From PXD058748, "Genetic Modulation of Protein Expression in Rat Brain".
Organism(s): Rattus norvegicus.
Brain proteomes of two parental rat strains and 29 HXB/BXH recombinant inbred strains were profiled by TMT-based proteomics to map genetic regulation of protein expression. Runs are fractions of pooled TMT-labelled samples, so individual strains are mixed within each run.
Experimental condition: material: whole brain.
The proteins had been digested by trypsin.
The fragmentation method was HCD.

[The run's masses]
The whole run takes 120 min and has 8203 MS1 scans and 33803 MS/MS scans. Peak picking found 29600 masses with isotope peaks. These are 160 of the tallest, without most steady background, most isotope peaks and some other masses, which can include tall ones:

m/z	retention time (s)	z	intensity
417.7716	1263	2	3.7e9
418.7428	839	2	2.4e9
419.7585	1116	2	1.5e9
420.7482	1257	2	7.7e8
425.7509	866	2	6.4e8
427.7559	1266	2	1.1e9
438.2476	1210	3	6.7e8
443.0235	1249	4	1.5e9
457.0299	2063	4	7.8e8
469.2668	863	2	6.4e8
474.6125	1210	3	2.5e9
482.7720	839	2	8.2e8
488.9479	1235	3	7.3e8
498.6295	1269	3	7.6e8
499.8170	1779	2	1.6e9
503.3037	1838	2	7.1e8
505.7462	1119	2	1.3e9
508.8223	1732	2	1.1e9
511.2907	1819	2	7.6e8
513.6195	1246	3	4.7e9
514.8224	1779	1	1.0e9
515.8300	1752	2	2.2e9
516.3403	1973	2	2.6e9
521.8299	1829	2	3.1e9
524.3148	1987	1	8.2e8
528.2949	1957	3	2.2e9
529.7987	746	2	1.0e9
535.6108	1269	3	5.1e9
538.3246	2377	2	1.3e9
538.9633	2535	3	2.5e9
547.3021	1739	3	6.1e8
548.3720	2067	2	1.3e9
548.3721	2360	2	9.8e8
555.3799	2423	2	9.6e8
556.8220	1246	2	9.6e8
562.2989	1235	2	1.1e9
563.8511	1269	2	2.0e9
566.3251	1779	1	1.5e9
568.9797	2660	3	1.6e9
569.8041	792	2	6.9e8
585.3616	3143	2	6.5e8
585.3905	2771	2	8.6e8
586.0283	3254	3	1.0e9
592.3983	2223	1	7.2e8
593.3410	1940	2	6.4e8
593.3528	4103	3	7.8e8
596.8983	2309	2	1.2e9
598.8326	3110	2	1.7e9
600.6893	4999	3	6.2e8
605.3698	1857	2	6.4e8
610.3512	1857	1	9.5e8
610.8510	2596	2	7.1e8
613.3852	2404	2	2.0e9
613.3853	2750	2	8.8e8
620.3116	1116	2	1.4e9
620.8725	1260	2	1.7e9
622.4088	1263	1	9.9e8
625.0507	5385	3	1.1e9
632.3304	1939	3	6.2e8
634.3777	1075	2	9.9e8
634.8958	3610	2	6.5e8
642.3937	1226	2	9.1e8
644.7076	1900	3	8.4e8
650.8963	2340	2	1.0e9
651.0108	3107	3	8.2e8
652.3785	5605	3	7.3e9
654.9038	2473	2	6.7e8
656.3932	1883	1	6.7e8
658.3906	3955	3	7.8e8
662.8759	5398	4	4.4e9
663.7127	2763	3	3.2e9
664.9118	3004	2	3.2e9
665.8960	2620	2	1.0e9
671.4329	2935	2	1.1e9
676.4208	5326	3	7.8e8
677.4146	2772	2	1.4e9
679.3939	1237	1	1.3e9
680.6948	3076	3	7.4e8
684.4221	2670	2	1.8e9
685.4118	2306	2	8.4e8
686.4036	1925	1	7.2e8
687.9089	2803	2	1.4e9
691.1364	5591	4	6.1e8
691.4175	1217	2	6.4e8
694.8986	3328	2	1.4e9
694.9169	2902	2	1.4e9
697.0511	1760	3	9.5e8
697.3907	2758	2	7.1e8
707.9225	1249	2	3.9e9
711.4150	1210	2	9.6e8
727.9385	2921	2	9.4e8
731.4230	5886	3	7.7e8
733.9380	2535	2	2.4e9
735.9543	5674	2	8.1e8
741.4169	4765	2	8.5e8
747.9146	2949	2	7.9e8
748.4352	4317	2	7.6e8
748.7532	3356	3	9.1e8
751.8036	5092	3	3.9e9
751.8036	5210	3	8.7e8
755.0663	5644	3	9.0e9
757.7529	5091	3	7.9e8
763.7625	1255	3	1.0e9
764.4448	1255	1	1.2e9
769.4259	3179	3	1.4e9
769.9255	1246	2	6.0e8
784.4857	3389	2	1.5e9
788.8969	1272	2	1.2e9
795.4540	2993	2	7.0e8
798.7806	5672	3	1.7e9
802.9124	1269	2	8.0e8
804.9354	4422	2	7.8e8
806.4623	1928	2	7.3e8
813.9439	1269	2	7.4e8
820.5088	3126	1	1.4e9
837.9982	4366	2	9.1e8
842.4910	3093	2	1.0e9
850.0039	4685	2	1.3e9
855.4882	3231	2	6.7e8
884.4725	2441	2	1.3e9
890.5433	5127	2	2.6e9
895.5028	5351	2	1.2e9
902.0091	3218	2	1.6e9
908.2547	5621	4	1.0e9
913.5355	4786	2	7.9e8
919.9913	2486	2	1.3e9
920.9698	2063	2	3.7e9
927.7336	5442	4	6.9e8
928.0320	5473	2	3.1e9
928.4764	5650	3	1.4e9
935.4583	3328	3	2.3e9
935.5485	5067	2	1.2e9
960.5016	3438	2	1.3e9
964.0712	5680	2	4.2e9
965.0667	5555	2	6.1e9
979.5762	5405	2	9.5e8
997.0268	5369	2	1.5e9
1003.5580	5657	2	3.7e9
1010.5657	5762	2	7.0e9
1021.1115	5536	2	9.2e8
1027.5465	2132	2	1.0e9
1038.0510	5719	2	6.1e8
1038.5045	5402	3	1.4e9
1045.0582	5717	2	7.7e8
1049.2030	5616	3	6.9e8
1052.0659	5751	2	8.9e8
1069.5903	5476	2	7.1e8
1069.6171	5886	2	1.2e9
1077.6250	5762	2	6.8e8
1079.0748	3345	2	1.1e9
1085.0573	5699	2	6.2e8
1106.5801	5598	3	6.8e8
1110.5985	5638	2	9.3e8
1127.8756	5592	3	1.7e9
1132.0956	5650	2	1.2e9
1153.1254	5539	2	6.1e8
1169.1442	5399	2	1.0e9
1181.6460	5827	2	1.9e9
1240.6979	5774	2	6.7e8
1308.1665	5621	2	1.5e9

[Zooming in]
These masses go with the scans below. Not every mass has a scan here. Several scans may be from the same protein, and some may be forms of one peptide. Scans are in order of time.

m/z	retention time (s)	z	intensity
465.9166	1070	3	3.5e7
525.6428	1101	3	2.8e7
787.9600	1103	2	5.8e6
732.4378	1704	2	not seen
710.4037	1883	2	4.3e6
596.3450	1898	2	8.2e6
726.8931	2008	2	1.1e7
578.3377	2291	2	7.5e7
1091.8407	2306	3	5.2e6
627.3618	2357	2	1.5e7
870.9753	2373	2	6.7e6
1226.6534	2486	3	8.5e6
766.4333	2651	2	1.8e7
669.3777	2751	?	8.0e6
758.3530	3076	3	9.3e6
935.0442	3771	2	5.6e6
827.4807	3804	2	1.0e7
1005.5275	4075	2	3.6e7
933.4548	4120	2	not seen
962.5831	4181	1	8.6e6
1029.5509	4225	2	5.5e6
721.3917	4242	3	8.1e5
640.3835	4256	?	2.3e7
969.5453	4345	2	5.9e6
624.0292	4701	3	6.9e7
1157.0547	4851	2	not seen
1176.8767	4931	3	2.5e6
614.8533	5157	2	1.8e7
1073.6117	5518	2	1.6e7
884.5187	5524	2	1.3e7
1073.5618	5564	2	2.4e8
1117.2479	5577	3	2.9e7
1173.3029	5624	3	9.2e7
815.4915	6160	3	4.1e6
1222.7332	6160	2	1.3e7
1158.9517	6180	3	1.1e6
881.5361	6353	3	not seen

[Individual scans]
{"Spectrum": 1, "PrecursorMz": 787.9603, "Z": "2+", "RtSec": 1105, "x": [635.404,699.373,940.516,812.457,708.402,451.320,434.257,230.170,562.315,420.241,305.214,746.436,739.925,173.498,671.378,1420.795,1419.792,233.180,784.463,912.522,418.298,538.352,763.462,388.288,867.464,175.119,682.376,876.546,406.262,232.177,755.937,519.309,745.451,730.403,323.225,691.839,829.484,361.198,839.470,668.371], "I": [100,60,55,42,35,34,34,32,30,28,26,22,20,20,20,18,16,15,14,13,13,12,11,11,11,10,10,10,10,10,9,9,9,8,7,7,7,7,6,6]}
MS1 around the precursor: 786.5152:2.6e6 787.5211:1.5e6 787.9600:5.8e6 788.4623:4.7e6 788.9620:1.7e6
Explained peaks:
451.320 → y1
538.352 → y2
635.404 → y3
763.462 → y4
876.546 → y5
434.257 → b1
562.315 → b2
699.373 → b3
812.457 → b4
940.516 → b5
745.451 → y4-H2O
746.436 → y4-NH3
406.262 → a1
671.378 → a3
784.463 → a4
912.522 → a5
305.214 → cleaved tag
Ranked matches:
1. [TMTpro]-EQHLQPSK[TMTpro] (0.99)

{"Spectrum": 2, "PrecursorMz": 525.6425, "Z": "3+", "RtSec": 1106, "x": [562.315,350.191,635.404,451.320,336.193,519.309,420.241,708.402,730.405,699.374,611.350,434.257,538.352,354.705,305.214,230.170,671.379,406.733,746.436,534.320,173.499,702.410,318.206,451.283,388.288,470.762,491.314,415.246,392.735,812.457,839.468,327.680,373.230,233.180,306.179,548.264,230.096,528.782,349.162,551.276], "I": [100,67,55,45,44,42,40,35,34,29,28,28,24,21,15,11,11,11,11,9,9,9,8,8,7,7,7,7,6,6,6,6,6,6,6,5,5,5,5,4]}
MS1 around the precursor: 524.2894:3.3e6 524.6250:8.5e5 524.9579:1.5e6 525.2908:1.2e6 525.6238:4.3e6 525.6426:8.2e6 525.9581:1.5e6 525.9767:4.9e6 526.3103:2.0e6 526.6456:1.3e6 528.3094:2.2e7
Same neutral mass as scan 1, in a different charge state and at about the same time. Shared peaks include scan 1's b1, b2, b3, b4, y1, y2 and y3.
Explained peaks:
451.320 → y1
538.352 → y2
635.404 → y3
318.206 → y3++
434.257 → b1
562.315 → b2
699.374 → b3
350.191 → b3++
812.457 → b4
406.733 → b4++
470.762 → b5++
746.436 → y4-NH3
373.230 → y4-H2O++
534.320 → a2
671.379 → a3
305.214 → cleaved tag
Ranked matches:
1. [TMTpro]-EQHLQPSK[TMTpro] (0.99)

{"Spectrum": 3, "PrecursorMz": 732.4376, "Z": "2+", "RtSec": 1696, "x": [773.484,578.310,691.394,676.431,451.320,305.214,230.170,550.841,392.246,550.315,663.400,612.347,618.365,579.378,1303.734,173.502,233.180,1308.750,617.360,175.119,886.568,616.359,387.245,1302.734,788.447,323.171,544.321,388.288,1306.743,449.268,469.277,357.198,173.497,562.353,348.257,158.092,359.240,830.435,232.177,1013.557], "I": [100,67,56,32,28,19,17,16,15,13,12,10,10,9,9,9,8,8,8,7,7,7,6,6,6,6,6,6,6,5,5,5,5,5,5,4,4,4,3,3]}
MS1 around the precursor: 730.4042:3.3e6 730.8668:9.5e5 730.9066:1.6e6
Explained peaks:
451.320 → y1
579.378 → y2
676.431 → y3
773.484 → y4
387.245 → y4++
886.568 → y5
392.246 → b1
449.268 → b2
578.310 → b3
691.394 → b4
788.447 → b5
1013.557 → b7
562.353 → y2-NH3
550.315 → a3
663.400 → a4
323.171 → int PPQ
305.214 → cleaved tag
Ranked matches:
1. [TMTpro]-SGELPPQK[TMTpro] (0.99)

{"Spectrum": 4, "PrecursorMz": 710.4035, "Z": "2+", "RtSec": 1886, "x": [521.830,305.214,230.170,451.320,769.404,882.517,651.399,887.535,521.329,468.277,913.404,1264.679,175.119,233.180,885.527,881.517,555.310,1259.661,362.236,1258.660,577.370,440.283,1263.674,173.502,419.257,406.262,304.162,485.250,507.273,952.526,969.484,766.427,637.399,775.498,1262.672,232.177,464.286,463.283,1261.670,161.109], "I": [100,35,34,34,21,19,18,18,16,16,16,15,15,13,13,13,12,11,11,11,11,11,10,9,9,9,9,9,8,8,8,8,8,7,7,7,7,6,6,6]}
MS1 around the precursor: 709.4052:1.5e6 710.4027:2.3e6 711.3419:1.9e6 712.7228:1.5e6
Explained peaks:
451.320 → y1
651.399 → y3
766.427 → y4
952.526 → y6
468.277 → b1
555.310 → b2
769.404 → b4
969.484 → b6
440.283 → a1
305.214 → cleaved tag
Ranked matches:
1. [TMTpro]-YSVDAEK[TMTpro] (0.99)

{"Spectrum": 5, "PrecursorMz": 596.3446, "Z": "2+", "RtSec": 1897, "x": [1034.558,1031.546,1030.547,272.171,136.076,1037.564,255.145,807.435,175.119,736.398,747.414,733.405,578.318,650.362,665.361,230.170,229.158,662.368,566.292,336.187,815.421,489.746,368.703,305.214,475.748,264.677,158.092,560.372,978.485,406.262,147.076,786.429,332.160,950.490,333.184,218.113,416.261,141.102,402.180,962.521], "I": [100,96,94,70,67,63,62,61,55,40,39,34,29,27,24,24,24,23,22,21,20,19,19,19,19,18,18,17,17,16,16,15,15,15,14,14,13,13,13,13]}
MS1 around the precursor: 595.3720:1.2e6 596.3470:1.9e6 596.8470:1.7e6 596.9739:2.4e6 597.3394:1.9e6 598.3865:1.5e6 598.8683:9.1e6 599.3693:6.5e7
Explained peaks:
175.119 → y1
272.171 → y2
786.429 → y7
406.262 → b1
566.292 → b2
665.361 → b3
736.398 → b4
807.435 → b5
158.092 → y1-NH3
255.145 → y2-NH3
402.180 → int C[Carbamidomethyl]VAA
305.214 → cleaved tag
Ranked matches:
1. [TMTpro]-TC[Carbamidomethyl]VAAIPR (0.99)

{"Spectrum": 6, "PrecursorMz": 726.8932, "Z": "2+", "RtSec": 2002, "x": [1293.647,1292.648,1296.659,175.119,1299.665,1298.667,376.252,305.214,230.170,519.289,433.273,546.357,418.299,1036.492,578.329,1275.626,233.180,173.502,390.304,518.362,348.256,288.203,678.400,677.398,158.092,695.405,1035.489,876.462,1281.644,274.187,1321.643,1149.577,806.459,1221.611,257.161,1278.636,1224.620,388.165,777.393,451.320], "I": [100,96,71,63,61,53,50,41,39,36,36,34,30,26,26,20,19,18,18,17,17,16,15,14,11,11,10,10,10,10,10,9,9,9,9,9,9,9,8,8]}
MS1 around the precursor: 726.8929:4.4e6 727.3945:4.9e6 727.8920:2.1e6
Explained peaks:
175.119 → y1
274.187 → y2
519.289 → y5
1035.489 → y9
418.299 → b1
578.329 → b2
677.398 → b3
158.092 → y1-NH3
257.161 → y2-NH3
390.304 → a1
388.165 → int C[Carbamidomethyl]VQ
305.214 → cleaved tag
Ranked matches:
1. [TMTpro]-LC[Carbamidomethyl]VQESASVR (0.99)

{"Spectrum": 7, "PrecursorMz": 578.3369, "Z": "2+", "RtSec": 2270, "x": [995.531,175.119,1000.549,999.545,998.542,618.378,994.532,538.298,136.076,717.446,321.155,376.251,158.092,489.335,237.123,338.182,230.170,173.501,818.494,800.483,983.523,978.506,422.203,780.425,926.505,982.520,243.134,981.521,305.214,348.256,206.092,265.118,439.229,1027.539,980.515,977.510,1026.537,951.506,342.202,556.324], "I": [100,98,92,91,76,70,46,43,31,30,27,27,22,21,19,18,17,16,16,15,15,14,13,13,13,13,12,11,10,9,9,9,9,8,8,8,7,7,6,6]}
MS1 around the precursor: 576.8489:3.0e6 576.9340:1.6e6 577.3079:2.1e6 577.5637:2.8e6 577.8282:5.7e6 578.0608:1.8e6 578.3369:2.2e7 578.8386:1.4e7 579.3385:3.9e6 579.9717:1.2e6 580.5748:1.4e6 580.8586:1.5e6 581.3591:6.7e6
Explained peaks:
175.119 → y1
338.182 → y2
538.298 → y4
780.425 → y6
376.251 → b1
489.335 → b2
618.378 → b3
818.494 → b5
158.092 → y1-NH3
321.155 → y2-NH3
800.483 → b5-H2O
348.256 → a1
136.076 → immonium Y
305.214 → cleaved tag
Ranked matches:
1. [TMTpro]-ALESLYR (0.65)
2. [TMTpro]-AIESLYR (0.10)

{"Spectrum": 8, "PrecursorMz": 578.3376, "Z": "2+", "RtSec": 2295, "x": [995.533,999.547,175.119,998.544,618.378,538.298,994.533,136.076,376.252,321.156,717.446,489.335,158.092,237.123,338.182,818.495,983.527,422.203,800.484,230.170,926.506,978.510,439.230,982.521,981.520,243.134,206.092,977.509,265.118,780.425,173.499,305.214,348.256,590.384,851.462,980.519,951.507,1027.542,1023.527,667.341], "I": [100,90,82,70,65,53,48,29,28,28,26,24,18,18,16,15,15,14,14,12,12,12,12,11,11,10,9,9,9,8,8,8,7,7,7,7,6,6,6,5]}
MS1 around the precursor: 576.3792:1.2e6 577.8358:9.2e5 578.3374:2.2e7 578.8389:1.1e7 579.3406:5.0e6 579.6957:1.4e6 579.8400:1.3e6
Explained peaks:
175.119 → y1
338.182 → y2
538.298 → y4
667.341 → y5
780.425 → y6
376.252 → b1
489.335 → b2
618.378 → b3
818.495 → b5
158.092 → y1-NH3
321.156 → y2-NH3
800.484 → b5-H2O
348.256 → a1
590.384 → a3
243.134 → int LE
136.076 → immonium Y
305.214 → cleaved tag
Ranked matches:
1. [TMTpro]-ALESLYR (0.60)
2. [TMTpro]-AIESLYR (0.10)

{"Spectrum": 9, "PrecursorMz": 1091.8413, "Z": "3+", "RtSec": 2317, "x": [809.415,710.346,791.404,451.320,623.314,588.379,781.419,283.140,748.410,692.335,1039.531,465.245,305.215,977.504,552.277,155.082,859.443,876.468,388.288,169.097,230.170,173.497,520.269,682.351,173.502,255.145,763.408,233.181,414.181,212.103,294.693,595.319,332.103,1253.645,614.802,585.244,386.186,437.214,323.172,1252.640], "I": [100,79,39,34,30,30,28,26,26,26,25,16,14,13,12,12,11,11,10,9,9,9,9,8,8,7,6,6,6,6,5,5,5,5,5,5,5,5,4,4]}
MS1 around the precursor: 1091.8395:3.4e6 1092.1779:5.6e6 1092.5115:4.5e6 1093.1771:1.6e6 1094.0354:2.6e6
Explained peaks:
451.320 → y1
588.379 → y2
294.693 → y2++
748.410 → y3
876.468 → y4
1039.531 → y5
520.269 → y5++
1252.640 → y7
465.245 → b1
552.277 → b2
623.314 → b3
710.346 → b4
809.415 → b5
977.504 → b7
859.443 → y4-NH3
692.335 → b4-H2O
791.404 → b5-H2O
595.319 → a3
682.351 → a4
781.419 → a5
155.082 → int PG
169.097 → int PA
212.103 → int NP
283.140 → int PAN
332.103 → int C[Carbamidomethyl]GN
414.181 → int PGVC[Carbamidomethyl]
437.214 → int PANPG
585.244 → int PGVC[Carbamidomethyl]GN
305.215 → cleaved tag
1253.645 → y7 13C
Ranked matches:
1. [TMTpro]-C[Carbamidomethyl]SASVPANPGVC[Carbamidomethyl]GNC[Carbamidomethyl]GENVYQC[Carbamidomethyl]HK[TMTpro] (0.99)

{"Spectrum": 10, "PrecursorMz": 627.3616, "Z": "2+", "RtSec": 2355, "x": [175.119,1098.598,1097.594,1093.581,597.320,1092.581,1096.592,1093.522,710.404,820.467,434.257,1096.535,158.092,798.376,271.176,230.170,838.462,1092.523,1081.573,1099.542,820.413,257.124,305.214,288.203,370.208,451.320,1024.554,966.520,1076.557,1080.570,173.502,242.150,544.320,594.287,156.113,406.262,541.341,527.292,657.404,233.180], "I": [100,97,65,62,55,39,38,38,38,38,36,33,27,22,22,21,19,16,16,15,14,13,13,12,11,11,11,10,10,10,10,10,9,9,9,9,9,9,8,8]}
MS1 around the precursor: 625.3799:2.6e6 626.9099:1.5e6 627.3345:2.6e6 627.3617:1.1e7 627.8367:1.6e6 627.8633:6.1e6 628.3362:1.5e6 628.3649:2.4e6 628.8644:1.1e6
Explained peaks:
175.119 → y1
288.203 → y2
544.320 → y4
657.404 → y5
820.467 → y6
434.257 → b1
597.320 → b2
710.404 → b3
838.462 → b4
966.520 → b5
158.092 → y1-NH3
271.176 → y2-NH3
527.292 → y4-NH3
406.262 → a1
370.208 → int IQQ
305.214 → cleaved tag
Ranked matches:
1. [TMTpro]-EYIQQLR (0.99)

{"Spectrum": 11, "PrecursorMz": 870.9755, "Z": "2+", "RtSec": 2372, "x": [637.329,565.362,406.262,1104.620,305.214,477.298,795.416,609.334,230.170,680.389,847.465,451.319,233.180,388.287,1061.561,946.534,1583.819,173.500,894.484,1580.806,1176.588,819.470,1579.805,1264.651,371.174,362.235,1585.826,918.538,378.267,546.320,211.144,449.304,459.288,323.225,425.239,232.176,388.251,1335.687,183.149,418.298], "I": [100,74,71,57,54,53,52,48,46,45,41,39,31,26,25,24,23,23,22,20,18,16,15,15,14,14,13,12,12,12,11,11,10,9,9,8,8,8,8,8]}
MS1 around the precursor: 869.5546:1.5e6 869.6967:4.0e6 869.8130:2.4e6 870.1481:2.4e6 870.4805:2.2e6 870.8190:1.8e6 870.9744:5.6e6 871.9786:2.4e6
Explained peaks:
451.319 → y1
565.362 → y2
680.389 → y3
795.416 → y4
894.484 → y5
1104.620 → y7
1264.651 → y8
1335.687 → y9
406.262 → b1
477.298 → b2
637.329 → b3
847.465 → b5
946.534 → b6
1061.561 → b7
1176.588 → b8
459.288 → b2-H2O
378.267 → a1
449.304 → a2
609.334 → a3
819.470 → a5
918.538 → a6
183.149 → int PL-CO
211.144 → int PL
371.174 → int C[Carbamidomethyl]PL
425.239 → int PLVD
305.214 → cleaved tag
Ranked matches:
1. [TMTpro]-TAC[Carbamidomethyl]PLVDDNK[TMTpro] (0.99)

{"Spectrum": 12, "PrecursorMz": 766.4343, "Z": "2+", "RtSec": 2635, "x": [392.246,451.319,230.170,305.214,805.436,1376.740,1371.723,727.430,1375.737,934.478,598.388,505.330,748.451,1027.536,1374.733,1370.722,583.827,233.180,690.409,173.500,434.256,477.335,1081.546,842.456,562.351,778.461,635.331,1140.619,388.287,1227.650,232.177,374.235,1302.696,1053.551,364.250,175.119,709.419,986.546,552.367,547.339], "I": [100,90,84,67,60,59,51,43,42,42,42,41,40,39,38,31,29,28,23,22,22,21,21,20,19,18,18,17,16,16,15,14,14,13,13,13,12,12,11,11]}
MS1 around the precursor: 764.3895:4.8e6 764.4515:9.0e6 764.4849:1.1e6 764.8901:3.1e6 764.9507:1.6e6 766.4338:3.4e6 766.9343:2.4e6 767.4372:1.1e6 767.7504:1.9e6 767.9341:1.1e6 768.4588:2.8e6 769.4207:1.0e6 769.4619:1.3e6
Explained peaks:
451.319 → y1
598.388 → y2
727.430 → y3
842.456 → y4
1027.536 → y6
1140.619 → y7
392.246 → b1
505.330 → b2
562.351 → b3
690.409 → b4
805.436 → b5
934.478 → b6
1081.546 → b7
709.419 → y3-H2O
364.250 → a1
477.335 → a2
1053.551 → a7
305.214 → cleaved tag
Ranked matches:
1. [TMTpro]-SIGQDEFK[TMTpro] (0.99)

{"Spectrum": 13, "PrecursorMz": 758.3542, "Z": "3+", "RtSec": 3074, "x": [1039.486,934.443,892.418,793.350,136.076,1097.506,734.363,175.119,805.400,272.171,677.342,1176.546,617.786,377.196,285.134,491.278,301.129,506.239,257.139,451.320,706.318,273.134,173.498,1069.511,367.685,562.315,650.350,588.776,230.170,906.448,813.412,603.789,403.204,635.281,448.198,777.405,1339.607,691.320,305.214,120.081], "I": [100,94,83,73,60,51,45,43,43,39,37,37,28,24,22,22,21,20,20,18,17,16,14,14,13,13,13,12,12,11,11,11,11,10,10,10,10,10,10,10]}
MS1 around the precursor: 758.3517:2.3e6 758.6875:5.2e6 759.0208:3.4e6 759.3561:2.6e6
Explained peaks:
175.119 → y1
377.196 → y3
506.239 → y4
635.281 → y5
706.318 → y6
793.350 → y7
892.418 → y8
1039.486 → y9
1176.546 → y10
588.776 → y10++
1339.607 → y11
491.278 → b2
562.315 → b3
677.342 → b4
734.363 → b5
805.400 → b6
934.443 → b7
1097.506 → b8
617.786 → b9++
691.320 → b10++
777.405 → a6
906.448 → a7
1069.511 → a8
257.139 → int HF-CO
273.134 → int YH-CO
285.134 → int HF
301.129 → int YH
448.198 → int YHF
120.081 → immonium F
136.076 → immonium Y
305.214 → cleaved tag
Ranked matches:
1. [TMTpro]-GEADGAEYHFVSAEEMAR (0.99)

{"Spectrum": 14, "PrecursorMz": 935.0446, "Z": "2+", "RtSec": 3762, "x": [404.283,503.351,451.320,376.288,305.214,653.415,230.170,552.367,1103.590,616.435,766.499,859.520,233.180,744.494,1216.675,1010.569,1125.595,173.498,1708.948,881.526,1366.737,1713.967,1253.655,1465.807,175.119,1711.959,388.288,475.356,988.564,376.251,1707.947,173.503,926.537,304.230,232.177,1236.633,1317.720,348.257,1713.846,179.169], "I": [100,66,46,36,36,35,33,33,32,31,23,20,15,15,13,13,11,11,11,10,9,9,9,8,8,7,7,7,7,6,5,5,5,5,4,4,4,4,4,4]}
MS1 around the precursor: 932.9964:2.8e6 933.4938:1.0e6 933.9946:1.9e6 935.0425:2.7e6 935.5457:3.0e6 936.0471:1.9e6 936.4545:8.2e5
Explained peaks:
451.320 → y1
552.367 → y2
653.415 → y3
766.499 → y4
881.526 → y5
1010.569 → y6
1125.595 → y7
1253.655 → y8
1366.737 → y9
1465.807 → y10
404.283 → b1
503.351 → b2
616.435 → b3
744.494 → b4
859.520 → b5
988.564 → b6
1103.590 → b7
1216.675 → b8
1317.720 → b9
1236.633 → y8-NH3
376.288 → a1
475.356 → a2
926.537 → prec-NH3++
305.214 → cleaved tag
Ranked matches:
1. [TMTpro]-VVLQDEDITTK[TMTpro] (0.99)

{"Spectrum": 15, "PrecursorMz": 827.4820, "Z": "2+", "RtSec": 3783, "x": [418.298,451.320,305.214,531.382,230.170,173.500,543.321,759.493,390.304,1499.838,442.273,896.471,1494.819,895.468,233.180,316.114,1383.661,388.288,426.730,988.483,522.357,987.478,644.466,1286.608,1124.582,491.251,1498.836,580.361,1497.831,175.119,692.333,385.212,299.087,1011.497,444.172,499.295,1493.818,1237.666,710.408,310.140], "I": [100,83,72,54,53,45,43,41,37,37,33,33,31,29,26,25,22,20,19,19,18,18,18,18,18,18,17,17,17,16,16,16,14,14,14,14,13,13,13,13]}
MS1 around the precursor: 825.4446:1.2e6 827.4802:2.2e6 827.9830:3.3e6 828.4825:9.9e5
Explained peaks:
451.320 → y1
580.361 → y2
895.468 → y5
418.298 → b1
531.382 → b2
644.466 → b3
759.493 → b4
390.304 → a1
316.114 → int GEE
305.214 → cleaved tag
896.471 → y5 13C
Ranked matches:
1. [TMTpro]-LILDGEEEK[TMTpro] (0.99)

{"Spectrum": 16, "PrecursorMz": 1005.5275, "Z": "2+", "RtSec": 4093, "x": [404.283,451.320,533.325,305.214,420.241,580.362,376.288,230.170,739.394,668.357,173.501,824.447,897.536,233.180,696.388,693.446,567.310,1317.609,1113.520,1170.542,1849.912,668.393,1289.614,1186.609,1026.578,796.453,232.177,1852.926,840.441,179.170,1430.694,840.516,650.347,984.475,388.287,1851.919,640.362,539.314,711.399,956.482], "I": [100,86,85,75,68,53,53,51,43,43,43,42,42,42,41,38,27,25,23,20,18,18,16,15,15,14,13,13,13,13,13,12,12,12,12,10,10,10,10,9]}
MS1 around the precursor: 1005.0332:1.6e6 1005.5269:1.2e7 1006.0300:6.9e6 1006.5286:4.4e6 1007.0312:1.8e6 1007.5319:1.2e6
Explained peaks:
451.320 → y1
580.362 → y2
693.446 → y3
840.516 → y4
897.536 → y5
1026.578 → y6
1186.609 → y7
404.283 → b1
533.325 → b2
696.388 → b3
824.447 → b4
984.475 → b5
1113.520 → b6
1170.542 → b7
1317.609 → b8
1430.694 → b9
376.288 → a1
668.393 → a3
796.453 → a4
956.482 → a5
1289.614 → a8
305.214 → cleaved tag
Ranked matches:
1. [TMTpro]-VEYQC[Carbamidomethyl]EGFLEK[TMTpro] (0.99)

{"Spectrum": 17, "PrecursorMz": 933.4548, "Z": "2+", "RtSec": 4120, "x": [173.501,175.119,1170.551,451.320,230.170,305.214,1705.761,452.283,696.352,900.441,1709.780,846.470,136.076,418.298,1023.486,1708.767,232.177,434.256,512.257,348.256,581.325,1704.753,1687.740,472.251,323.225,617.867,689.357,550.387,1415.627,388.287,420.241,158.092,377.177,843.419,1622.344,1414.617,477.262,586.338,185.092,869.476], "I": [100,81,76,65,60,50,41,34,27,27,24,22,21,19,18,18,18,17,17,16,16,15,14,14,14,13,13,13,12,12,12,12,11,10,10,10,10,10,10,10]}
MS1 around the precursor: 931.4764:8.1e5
Explained peaks:
175.119 → y1
377.177 → y3
689.357 → y6
1023.486 → y9
1170.551 → y10
1414.617 → y12
452.283 → b1
581.325 → b2
696.352 → b3
843.419 → b4
900.441 → b5
158.092 → y1-NH3
472.251 → y4-H2O
136.076 → immonium Y
305.214 → cleaved tag
1415.627 → y12 13C
Ranked matches:
1. [TMTpro]-FEDFGYNAQLSDR (0.99)

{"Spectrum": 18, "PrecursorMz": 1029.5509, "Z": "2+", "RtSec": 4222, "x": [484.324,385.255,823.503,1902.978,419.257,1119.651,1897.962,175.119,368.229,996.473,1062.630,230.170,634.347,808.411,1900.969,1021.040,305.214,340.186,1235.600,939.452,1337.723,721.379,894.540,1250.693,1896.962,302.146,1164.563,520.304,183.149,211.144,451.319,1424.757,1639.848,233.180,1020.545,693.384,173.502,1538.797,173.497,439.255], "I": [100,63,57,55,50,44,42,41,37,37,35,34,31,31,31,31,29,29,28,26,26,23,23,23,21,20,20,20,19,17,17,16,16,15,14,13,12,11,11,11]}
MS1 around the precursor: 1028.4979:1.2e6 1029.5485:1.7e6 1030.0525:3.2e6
Explained peaks:
175.119 → y1
385.255 → y3
484.324 → y4
823.503 → y7
894.540 → y8
1062.630 → y10
1119.651 → y11
1250.693 → y12
1337.723 → y13
1424.757 → y14
1538.797 → y15
1639.848 → y16
419.257 → b1
520.304 → b2
634.347 → b3
721.379 → b4
808.411 → b5
939.452 → b6
996.473 → b7
1164.563 → b9
1235.600 → b10
368.229 → y3-NH3
693.384 → a4
1020.545 → prec-H2O++
1021.040 → prec-NH3++
183.149 → int PL-CO
211.144 → int PL
340.186 → int PLE
439.255 → int PLEV
305.214 → cleaved tag
Ranked matches:
1. [TMTpro]-NTNSSMGPAAPLEVPLR (0.99)

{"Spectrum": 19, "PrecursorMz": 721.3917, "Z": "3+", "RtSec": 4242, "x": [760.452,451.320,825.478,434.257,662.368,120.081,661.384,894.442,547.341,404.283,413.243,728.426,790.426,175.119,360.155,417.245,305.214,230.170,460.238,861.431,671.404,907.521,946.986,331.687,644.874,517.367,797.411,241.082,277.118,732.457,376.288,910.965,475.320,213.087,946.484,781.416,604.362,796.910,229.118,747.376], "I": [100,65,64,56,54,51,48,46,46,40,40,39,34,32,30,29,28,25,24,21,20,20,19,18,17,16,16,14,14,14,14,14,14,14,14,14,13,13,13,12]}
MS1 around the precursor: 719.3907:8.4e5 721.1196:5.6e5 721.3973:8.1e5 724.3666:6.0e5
Explained peaks:
451.320 → y1
671.404 → y3
728.426 → y4
825.478 → y5
413.243 → y5++
404.283 → b1
475.320 → b2
604.362 → b3
661.384 → b4
760.452 → b5
907.521 → b6
376.288 → a1
732.457 → a5
277.118 → int FE
120.081 → immonium F
305.214 → cleaved tag
Ranked matches:
1. [TMTpro]-VAEGVFETEAPGGYK[TMTpro] (0.99)

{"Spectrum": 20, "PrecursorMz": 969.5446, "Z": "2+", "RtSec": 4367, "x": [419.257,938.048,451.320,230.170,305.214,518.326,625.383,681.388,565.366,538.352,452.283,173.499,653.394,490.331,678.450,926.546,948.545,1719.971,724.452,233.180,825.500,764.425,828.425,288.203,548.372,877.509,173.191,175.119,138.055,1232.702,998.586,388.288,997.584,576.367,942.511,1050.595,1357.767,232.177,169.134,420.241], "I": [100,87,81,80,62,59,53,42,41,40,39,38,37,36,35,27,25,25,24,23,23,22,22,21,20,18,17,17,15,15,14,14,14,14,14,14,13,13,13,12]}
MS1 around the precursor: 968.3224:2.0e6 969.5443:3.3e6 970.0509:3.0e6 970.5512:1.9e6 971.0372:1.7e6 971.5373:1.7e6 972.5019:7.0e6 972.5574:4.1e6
Explained peaks:
451.320 → y1
538.352 → y2
625.383 → y3
724.452 → y4
825.500 → y5
926.546 → y6
997.584 → y7
419.257 → b1
518.326 → b2
681.388 → b3
828.425 → b4
764.425 → b4-CH4SO
877.509 → b5-CH4SO
948.545 → b6-CH4SO
490.331 → a2
653.394 → a3
305.214 → cleaved tag
998.586 → y7 13C
Ranked matches:
1. [TMTpro]-NVYM[Oxidation]LATTVSSK[TMTpro] (0.99)

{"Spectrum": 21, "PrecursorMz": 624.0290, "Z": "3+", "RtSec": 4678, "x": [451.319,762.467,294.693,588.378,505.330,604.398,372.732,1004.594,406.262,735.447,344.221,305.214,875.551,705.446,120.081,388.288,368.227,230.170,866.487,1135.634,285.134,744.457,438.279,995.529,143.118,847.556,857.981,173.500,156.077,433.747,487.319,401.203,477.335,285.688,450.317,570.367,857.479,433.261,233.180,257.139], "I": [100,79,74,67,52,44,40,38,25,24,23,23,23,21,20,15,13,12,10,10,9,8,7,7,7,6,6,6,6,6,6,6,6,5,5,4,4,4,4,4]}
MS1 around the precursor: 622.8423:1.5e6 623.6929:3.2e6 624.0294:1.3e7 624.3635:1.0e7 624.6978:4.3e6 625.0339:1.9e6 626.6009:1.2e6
Explained peaks:
451.319 → y1
588.378 → y2
294.693 → y2++
735.447 → y3
368.227 → y3++
866.487 → y4
433.747 → y4++
995.529 → y5
406.262 → b1
505.330 → b2
604.398 → b3
705.446 → b4
762.467 → b5
875.551 → b6
1004.594 → b7
1135.634 → b8
570.367 → y2-H2O
487.319 → b2-H2O
744.457 → b5-H2O
477.335 → a2
847.556 → a6
257.139 → int FH-CO
285.134 → int FH
401.203 → int TGIE
120.081 → immonium F
305.214 → cleaved tag
Ranked matches:
1. [TMTpro]-TVVTGIEMFHK[TMTpro] (0.99)

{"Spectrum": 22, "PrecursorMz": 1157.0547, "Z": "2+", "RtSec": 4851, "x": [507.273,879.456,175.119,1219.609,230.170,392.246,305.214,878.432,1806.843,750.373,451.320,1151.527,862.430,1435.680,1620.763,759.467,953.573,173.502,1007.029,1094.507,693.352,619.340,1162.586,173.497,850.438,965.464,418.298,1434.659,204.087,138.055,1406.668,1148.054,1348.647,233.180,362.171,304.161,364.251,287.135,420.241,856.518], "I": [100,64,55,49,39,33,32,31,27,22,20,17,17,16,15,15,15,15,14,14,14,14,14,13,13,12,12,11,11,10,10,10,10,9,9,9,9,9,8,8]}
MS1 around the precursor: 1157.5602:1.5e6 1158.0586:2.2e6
Explained peaks:
175.119 → y1
304.161 → y2
619.340 → y5
879.456 → y7
1162.586 → y9
1219.609 → y10
1348.647 → y11
1435.680 → y12
1620.763 → y14
1806.843 → y15
392.246 → b1
507.273 → b2
693.352 → b3
750.373 → b4
878.432 → b5
965.464 → b6
1094.507 → b7
1151.527 → b8
1434.659 → b10
287.135 → y2-NH3
862.430 → y7-NH3
364.251 → a1
850.438 → a5
1406.668 → a10
1148.054 → prec-H2O++
362.171 → int PYT
305.214 → cleaved tag
Ranked matches:
1. [TMTpro]-SDWGQSEGPWPYTTLER (0.99)

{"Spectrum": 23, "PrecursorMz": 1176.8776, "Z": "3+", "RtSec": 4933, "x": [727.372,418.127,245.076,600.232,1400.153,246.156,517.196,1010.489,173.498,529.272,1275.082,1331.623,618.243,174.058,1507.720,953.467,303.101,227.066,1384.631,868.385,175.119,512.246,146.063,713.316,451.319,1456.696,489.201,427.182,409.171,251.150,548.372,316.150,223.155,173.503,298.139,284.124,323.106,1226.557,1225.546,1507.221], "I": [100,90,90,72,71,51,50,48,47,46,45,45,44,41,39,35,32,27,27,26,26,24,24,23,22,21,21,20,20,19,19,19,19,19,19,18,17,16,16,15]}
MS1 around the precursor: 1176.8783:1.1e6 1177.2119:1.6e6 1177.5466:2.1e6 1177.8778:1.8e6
Explained peaks:
175.119 → y1
246.156 → y2
529.272 → y5
727.372 → y7
953.467 → y9
1010.489 → y10
1226.557 → y12
1384.631 → y14
174.058 → b1
303.101 → b2
418.127 → b3
517.196 → b4
618.243 → b5
868.385 → b7
512.246 → y5-NH3
600.232 → b5-H2O
713.316 → b6-H2O
146.063 → a1
489.201 → a4
223.155 → int LH-CO
227.066 → int ED-H2O
245.076 → int ED
251.150 → int LH
284.124 → int PDA
298.139 → int DVT-H2O
316.150 → int DVT
Ranked matches:
1. [Acetyl]-MEDVTLHIVERPYSGYPDASSEGPEPTPGEAR (0.90)

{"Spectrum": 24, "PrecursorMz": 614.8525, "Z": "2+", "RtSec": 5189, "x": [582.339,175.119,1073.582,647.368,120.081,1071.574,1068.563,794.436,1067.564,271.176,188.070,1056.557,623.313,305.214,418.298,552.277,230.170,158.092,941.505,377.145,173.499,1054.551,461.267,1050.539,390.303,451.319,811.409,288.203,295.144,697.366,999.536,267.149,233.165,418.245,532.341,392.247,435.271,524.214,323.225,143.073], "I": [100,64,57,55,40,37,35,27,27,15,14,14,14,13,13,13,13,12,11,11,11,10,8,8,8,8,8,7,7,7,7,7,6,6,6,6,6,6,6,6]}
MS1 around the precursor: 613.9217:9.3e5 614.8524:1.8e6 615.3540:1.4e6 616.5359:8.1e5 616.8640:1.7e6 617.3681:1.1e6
Explained peaks:
175.119 → y1
288.203 → y2
435.271 → y3
582.339 → y4
697.366 → y5
811.409 → y6
418.298 → b1
532.341 → b2
647.368 → b3
794.436 → b4
941.505 → b5
158.092 → y1-NH3
271.176 → y2-NH3
418.245 → y3-NH3
390.303 → a1
267.149 → int FF-CO
295.144 → int FF
377.145 → int NDF
524.214 → int NDFF
120.081 → immonium F
305.214 → cleaved tag
Ranked matches:
1. [TMTpro]-INDFFLR (0.99)

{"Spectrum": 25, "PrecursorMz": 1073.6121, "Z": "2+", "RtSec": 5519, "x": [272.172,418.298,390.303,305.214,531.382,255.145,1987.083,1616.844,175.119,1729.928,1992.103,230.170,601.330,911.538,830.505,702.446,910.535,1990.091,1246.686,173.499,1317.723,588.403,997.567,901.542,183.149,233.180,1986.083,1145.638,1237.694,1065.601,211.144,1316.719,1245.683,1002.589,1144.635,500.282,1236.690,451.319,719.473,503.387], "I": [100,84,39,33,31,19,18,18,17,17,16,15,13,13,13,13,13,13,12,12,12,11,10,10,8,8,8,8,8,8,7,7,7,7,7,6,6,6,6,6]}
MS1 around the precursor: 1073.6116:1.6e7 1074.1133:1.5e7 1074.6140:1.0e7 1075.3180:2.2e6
Explained peaks:
175.119 → y1
272.172 → y2
500.282 → y4
601.330 → y5
910.535 → y8
997.567 → y9
1144.635 → y10
1245.683 → y11
1316.719 → y12
418.298 → b1
531.382 → b2
588.403 → b3
702.446 → b4
830.505 → b5
901.542 → b6
1002.589 → b7
1236.690 → b9
255.145 → y2-NH3
390.303 → a1
503.387 → a2
183.149 → int PI-CO
211.144 → int PI
305.214 → cleaved tag
911.538 → y8 13C
1145.638 → y10 13C
1237.694 → b9 13C
1317.723 → y12 13C
Ranked matches:
1. [TMTpro]-LLGNQATFSPIVTVEPR (0.99)

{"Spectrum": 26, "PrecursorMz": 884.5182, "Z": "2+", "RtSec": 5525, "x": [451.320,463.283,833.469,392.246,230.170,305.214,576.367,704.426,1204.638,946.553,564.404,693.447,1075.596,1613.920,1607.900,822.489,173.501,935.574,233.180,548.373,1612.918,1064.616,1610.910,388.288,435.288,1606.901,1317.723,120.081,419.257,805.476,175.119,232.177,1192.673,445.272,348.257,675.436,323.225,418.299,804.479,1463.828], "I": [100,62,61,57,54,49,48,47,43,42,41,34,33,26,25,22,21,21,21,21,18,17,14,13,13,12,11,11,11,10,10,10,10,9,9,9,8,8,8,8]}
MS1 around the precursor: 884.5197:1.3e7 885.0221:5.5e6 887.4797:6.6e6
Explained peaks:
451.320 → y1
564.404 → y2
693.447 → y3
822.489 → y4
935.574 → y5
1064.616 → y6
1192.673 → y7
392.246 → b1
463.283 → b2
576.367 → b3
704.426 → b4
833.469 → b5
946.553 → b6
1075.596 → b7
1204.638 → b8
1317.723 → b9
675.436 → y3-H2O
804.479 → y4-H2O
445.272 → b2-H2O
435.288 → a2
548.373 → a3
805.476 → a5
305.214 → cleaved tag
Ranked matches:
1. [TMTpro]-SALQELEELK[TMTpro] (0.99)

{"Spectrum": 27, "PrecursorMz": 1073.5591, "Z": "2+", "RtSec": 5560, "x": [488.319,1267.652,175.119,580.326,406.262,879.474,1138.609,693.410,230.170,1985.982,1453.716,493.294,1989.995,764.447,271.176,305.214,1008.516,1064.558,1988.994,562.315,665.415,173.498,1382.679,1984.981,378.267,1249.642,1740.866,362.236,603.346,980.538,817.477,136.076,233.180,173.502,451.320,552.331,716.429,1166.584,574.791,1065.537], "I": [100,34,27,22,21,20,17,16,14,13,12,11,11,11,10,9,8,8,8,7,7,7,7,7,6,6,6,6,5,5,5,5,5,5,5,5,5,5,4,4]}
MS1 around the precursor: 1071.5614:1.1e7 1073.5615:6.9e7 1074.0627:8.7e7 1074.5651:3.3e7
Explained peaks:
175.119 → y1
488.319 → y4
603.346 → y5
716.429 → y6
817.477 → y7
980.538 → y8
1138.609 → y10
1267.652 → y11
1382.679 → y12
1453.716 → y13
1740.866 → y16
406.262 → b1
493.294 → b2
580.326 → b3
693.410 → b4
764.447 → b5
879.474 → b6
1008.516 → b7
1065.537 → b8
1166.584 → b9
271.176 → y2-NH3
1249.642 → y11-H2O
562.315 → b3-H2O
378.267 → a1
552.331 → a3
665.415 → a4
1064.558 → prec-H2O++
136.076 → immonium Y
305.214 → cleaved tag
Ranked matches:
1. [TMTpro]-TSSIADEGTYTLDSILR (0.99)

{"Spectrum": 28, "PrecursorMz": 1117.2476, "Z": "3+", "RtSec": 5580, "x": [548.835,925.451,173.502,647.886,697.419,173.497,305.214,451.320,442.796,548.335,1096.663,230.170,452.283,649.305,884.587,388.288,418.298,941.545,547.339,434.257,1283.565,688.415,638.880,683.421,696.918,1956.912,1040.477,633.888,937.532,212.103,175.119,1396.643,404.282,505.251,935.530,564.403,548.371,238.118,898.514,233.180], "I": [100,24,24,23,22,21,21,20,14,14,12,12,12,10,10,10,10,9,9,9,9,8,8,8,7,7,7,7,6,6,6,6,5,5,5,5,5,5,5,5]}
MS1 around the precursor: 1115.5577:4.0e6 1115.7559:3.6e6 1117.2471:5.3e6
Explained peaks:
175.119 → y1
505.251 → y4
649.305 → y6
925.451 → y8
1040.477 → y9
1283.565 → y11
1396.643 → y12
1956.912 → y18
452.283 → b1
884.587 → b2
442.796 → b2++
1096.663 → b4
548.835 → b4++
647.886 → b6++
697.419 → b7++
898.514 → b11++
638.880 → b6-H2O++
688.415 → b7-H2O++
305.214 → cleaved tag
Ranked matches:
1. [TMTpro]-FK[TMTpro]PDPTVPSAFSALNEDYIGSGWSR (0.99)

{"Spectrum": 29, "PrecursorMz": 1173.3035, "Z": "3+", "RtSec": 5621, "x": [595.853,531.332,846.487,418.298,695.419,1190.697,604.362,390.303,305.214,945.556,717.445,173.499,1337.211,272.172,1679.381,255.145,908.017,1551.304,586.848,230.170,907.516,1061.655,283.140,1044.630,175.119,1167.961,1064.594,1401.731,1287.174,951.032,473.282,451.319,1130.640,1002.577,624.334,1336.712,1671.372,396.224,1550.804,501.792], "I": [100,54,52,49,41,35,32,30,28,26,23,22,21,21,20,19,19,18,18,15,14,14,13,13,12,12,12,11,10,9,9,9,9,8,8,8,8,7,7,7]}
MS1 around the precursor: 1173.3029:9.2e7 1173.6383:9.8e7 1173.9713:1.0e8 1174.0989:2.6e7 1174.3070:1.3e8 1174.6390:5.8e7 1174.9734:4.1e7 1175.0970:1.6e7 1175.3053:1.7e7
Explained peaks:
175.119 → y1
272.172 → y2
695.419 → y6
1061.655 → y9
531.332 → y9++
1190.697 → y10
595.853 → y10++
907.516 → y16++
951.032 → y17++
1064.594 → y19++
1287.174 → y23++
1336.712 → y24++
1550.804 → y28++
418.298 → b1
604.362 → b3
717.445 → b4
846.487 → b5
945.556 → b6
1002.577 → b7
1130.640 → b8
255.145 → y2-NH3
1044.630 → y9-NH3
586.848 → y10-H2O++
390.303 → a1
283.140 → int PGQ
396.224 → int PGQI
624.334 → int PGQIID
305.214 → cleaved tag
908.017 → y16++ 13C
1337.211 → y24++ 13C
1551.304 → y28++ 13C
Ranked matches:
1. [TMTpro]-IGELEVGQMENISPGQIIDEPIRPVNIPR (0.99)

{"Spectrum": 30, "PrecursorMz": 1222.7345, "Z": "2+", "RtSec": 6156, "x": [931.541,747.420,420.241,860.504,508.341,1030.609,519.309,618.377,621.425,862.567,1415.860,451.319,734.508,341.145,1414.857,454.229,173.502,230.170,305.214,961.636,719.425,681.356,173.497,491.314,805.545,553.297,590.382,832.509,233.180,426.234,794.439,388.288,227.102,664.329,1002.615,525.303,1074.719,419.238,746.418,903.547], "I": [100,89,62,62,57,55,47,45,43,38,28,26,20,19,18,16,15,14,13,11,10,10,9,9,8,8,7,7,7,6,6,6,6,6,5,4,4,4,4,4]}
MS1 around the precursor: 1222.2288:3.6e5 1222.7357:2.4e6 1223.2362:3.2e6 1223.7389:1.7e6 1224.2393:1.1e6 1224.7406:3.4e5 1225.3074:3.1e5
Explained peaks:
451.319 → y1
508.341 → y2
621.425 → y3
734.508 → y4
805.545 → y5
862.567 → y6
961.636 → y7
1074.719 → y8
1414.857 → y11
420.241 → b1
519.309 → b2
618.377 → b3
747.420 → b4
860.504 → b5
931.541 → b6
1030.609 → b7
491.314 → a2
590.382 → a3
719.425 → a4
832.509 → a5
903.547 → a6
1002.615 → a7
227.102 → int PE
341.145 → int PEN
454.229 → int PENL
553.297 → int PENLV
305.214 → cleaved tag
1415.860 → y11 13C
Ranked matches:
1. [TMTpro]-DVVEIAVPENLVGAILGK[TMTpro] (0.99)

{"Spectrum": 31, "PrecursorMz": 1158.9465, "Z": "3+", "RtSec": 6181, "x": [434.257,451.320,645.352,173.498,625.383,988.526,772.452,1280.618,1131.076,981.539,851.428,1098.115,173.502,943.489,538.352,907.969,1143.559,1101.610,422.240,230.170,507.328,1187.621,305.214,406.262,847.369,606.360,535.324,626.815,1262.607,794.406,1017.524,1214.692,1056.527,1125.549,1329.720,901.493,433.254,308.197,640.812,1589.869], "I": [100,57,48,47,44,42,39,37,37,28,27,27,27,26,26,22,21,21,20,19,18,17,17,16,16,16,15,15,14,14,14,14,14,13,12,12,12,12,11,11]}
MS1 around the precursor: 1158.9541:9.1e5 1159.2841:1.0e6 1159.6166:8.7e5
Explained peaks:
451.320 → y1
538.352 → y2
625.383 → y3
772.452 → y4
901.493 → y5
988.526 → y6
1101.610 → y7
1214.692 → y8
1329.720 → y9
1589.869 → y11
1098.115 → y17++
434.257 → b1
645.352 → b3
1056.527 → b7
1143.559 → b8
1280.618 → b9
640.812 → b9++
794.406 → b12++
851.428 → b13++
907.969 → b14++
943.489 → b15++
1131.076 → b18++
1187.621 → b19++
1125.549 → b8-H2O
1262.607 → b9-H2O
406.262 → a1
308.197 → int PPL
422.240 → int PPLN
535.324 → int PPLNL
606.360 → int PPLNLA
305.214 → cleaved tag
Ranked matches:
1. [TMTpro]-EPNPQGESHPPLNLAFLDILSEFSSK[TMTpro] (0.99)

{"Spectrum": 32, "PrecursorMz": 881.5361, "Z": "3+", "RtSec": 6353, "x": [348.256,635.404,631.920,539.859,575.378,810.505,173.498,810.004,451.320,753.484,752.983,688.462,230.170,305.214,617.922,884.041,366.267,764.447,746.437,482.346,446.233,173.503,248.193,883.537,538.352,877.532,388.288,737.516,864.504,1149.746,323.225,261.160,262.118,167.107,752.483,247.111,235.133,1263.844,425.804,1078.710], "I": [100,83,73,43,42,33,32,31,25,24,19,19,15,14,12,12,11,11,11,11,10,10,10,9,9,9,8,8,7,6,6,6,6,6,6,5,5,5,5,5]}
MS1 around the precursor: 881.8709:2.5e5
Explained peaks:
451.320 → y1
538.352 → y2
635.404 → y3
764.447 → y4
877.532 → y5
737.516 → b1
425.804 → b2++
482.346 → b3++
1078.710 → b4
539.859 → b4++
1149.746 → b5
575.378 → b5++
631.920 → b6++
688.462 → b7++
752.983 → b8++
810.004 → b9++
883.537 → b10++
746.437 → y4-H2O
261.160 → int FL
262.118 → int NF
305.214 → cleaved tag
753.484 → b8++ 13C
810.505 → b9++ 13C
884.041 → b10++ 13C
Ranked matches:
1. [TMTpro]-K[TMTpro]LIDALIENFLEPSK[TMTpro] (0.99)

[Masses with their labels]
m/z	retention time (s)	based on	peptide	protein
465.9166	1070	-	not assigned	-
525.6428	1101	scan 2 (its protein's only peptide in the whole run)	[TMTpro]-EQHLQPSK[TMTpro]	Sema4a (rests on one peptide)
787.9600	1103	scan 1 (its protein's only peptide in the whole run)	[TMTpro]-EQHLQPSK[TMTpro]	Sema4a (rests on one peptide)
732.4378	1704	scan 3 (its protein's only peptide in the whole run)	[TMTpro]-SGELPPQK[TMTpro]	Lin7b (rests on one peptide)
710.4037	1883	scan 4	[TMTpro]-YSVDAEK[TMTpro]	Stag2
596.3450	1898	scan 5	[TMTpro]-TC[Carbamidomethyl]VAAIPR	Fry
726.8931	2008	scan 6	[TMTpro]-LC[Carbamidomethyl]VQESASVR	Itpr1
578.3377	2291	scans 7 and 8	[TMTpro]-ALESLYR (uncertain)	Fry, if the peptide is right
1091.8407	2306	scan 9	[TMTpro]-C[Carbamidomethyl]SASVPANPGVC[Carbamidomethyl]GNC[Carbamidomethyl]GENVYQC[Carbamidomethyl]HK[TMTpro]	Ubr4
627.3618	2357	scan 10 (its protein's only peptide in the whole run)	[TMTpro]-EYIQQLR	Mrpl22 (rests on one peptide)
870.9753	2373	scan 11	[TMTpro]-TAC[Carbamidomethyl]PLVDDNK[TMTpro]	Astn2
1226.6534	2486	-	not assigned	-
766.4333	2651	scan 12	[TMTpro]-SIGQDEFK[TMTpro]	Micu3
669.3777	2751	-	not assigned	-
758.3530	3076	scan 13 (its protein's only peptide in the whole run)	[TMTpro]-GEADGAEYHFVSAEEMAR	Mpp1 (rests on one peptide)
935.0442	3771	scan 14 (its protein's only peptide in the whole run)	[TMTpro]-VVLQDEDITTK[TMTpro]	Plxna2 (rests on one peptide)
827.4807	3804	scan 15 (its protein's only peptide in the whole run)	[TMTpro]-LILDGEEEK[TMTpro]	Aasdhppt (rests on one peptide)
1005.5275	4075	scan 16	[TMTpro]-VEYQC[Carbamidomethyl]EGFLEK[TMTpro]	Myo5a
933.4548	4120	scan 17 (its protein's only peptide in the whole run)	[TMTpro]-FEDFGYNAQLSDR	Galnt9 (rests on one peptide)
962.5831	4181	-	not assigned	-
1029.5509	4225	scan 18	[TMTpro]-NTNSSMGPAAPLEVPLR	Tdrkh
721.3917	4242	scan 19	[TMTpro]-VAEGVFETEAPGGYK[TMTpro]	Glod4
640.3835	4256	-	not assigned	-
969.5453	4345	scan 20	[TMTpro]-NVYM[Oxidation]LATTVSSK[TMTpro]	Pgm2l1
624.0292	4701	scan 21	[TMTpro]-TVVTGIEMFHK[TMTpro]	Tufm
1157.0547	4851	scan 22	[TMTpro]-SDWGQSEGPWPYTTLER	Astn2
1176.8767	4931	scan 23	[Acetyl]-MEDVTLHIVERPYSGYPDASSEGPEPTPGEAR	Cavin1
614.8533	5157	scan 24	[TMTpro]-INDFFLR	Itpr1
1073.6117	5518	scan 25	[TMTpro]-LLGNQATFSPIVTVEPR	Ank1
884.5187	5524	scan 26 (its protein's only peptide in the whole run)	[TMTpro]-SALQELEELK[TMTpro]	Cdc27 (rests on one peptide)
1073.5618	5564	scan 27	[TMTpro]-TSSIADEGTYTLDSILR	Myo5a
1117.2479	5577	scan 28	[TMTpro]-FK[TMTpro]PDPTVPSAFSALNEDYIGSGWSR	Exog
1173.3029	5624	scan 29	[TMTpro]-IGELEVGQMENISPGQIIDEPIRPVNIPR	Myo5a
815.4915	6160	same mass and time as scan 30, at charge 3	[TMTpro]-DVVEIAVPENLVGAILGK[TMTpro]	Nova1
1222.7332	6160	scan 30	[TMTpro]-DVVEIAVPENLVGAILGK[TMTpro]	Nova1
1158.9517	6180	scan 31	[TMTpro]-EPNPQGESHPPLNLAFLDILSEFSSK[TMTpro]	Stag2
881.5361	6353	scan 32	[TMTpro]-K[TMTpro]LIDALIENFLEPSK[TMTpro]	Pgm2l1

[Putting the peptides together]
- Scans 4 and 31: 2 peptides of Cohesin subunit SA (Stag2, A0A0G2K4D9). These scans cover residues 578-584 and 984-1009 of its 1268 residues.
- Scans 6 and 24: 2 peptides of Inositol 1,4,5-trisphosphate-gated calcium channel ITPR1 (Itpr1, P29994). These scans cover residues 1186-1195 and 2240-2246 of its 2750 residues.
- Scans 11 and 22: 2 peptides of Astrotactin-2 (Astn2, A0A096MK06). These scans cover residues 567-583 and 1203-1212 of its 1354 residues.
- Scans 16, 27 and 29: 3 peptides of Unconventional myosin-Va (Myo5a, Q9QYF3). These scans cover residues 557-567, 1413-1441 and 1623-1639 of its 1828 residues.
- Scans 20 and 32: 2 peptides of RCG40012, isoform CRA_a (Pgm2l1, A6I6M0). These scans cover residues 380-391 and 599-613 of its 621 residues.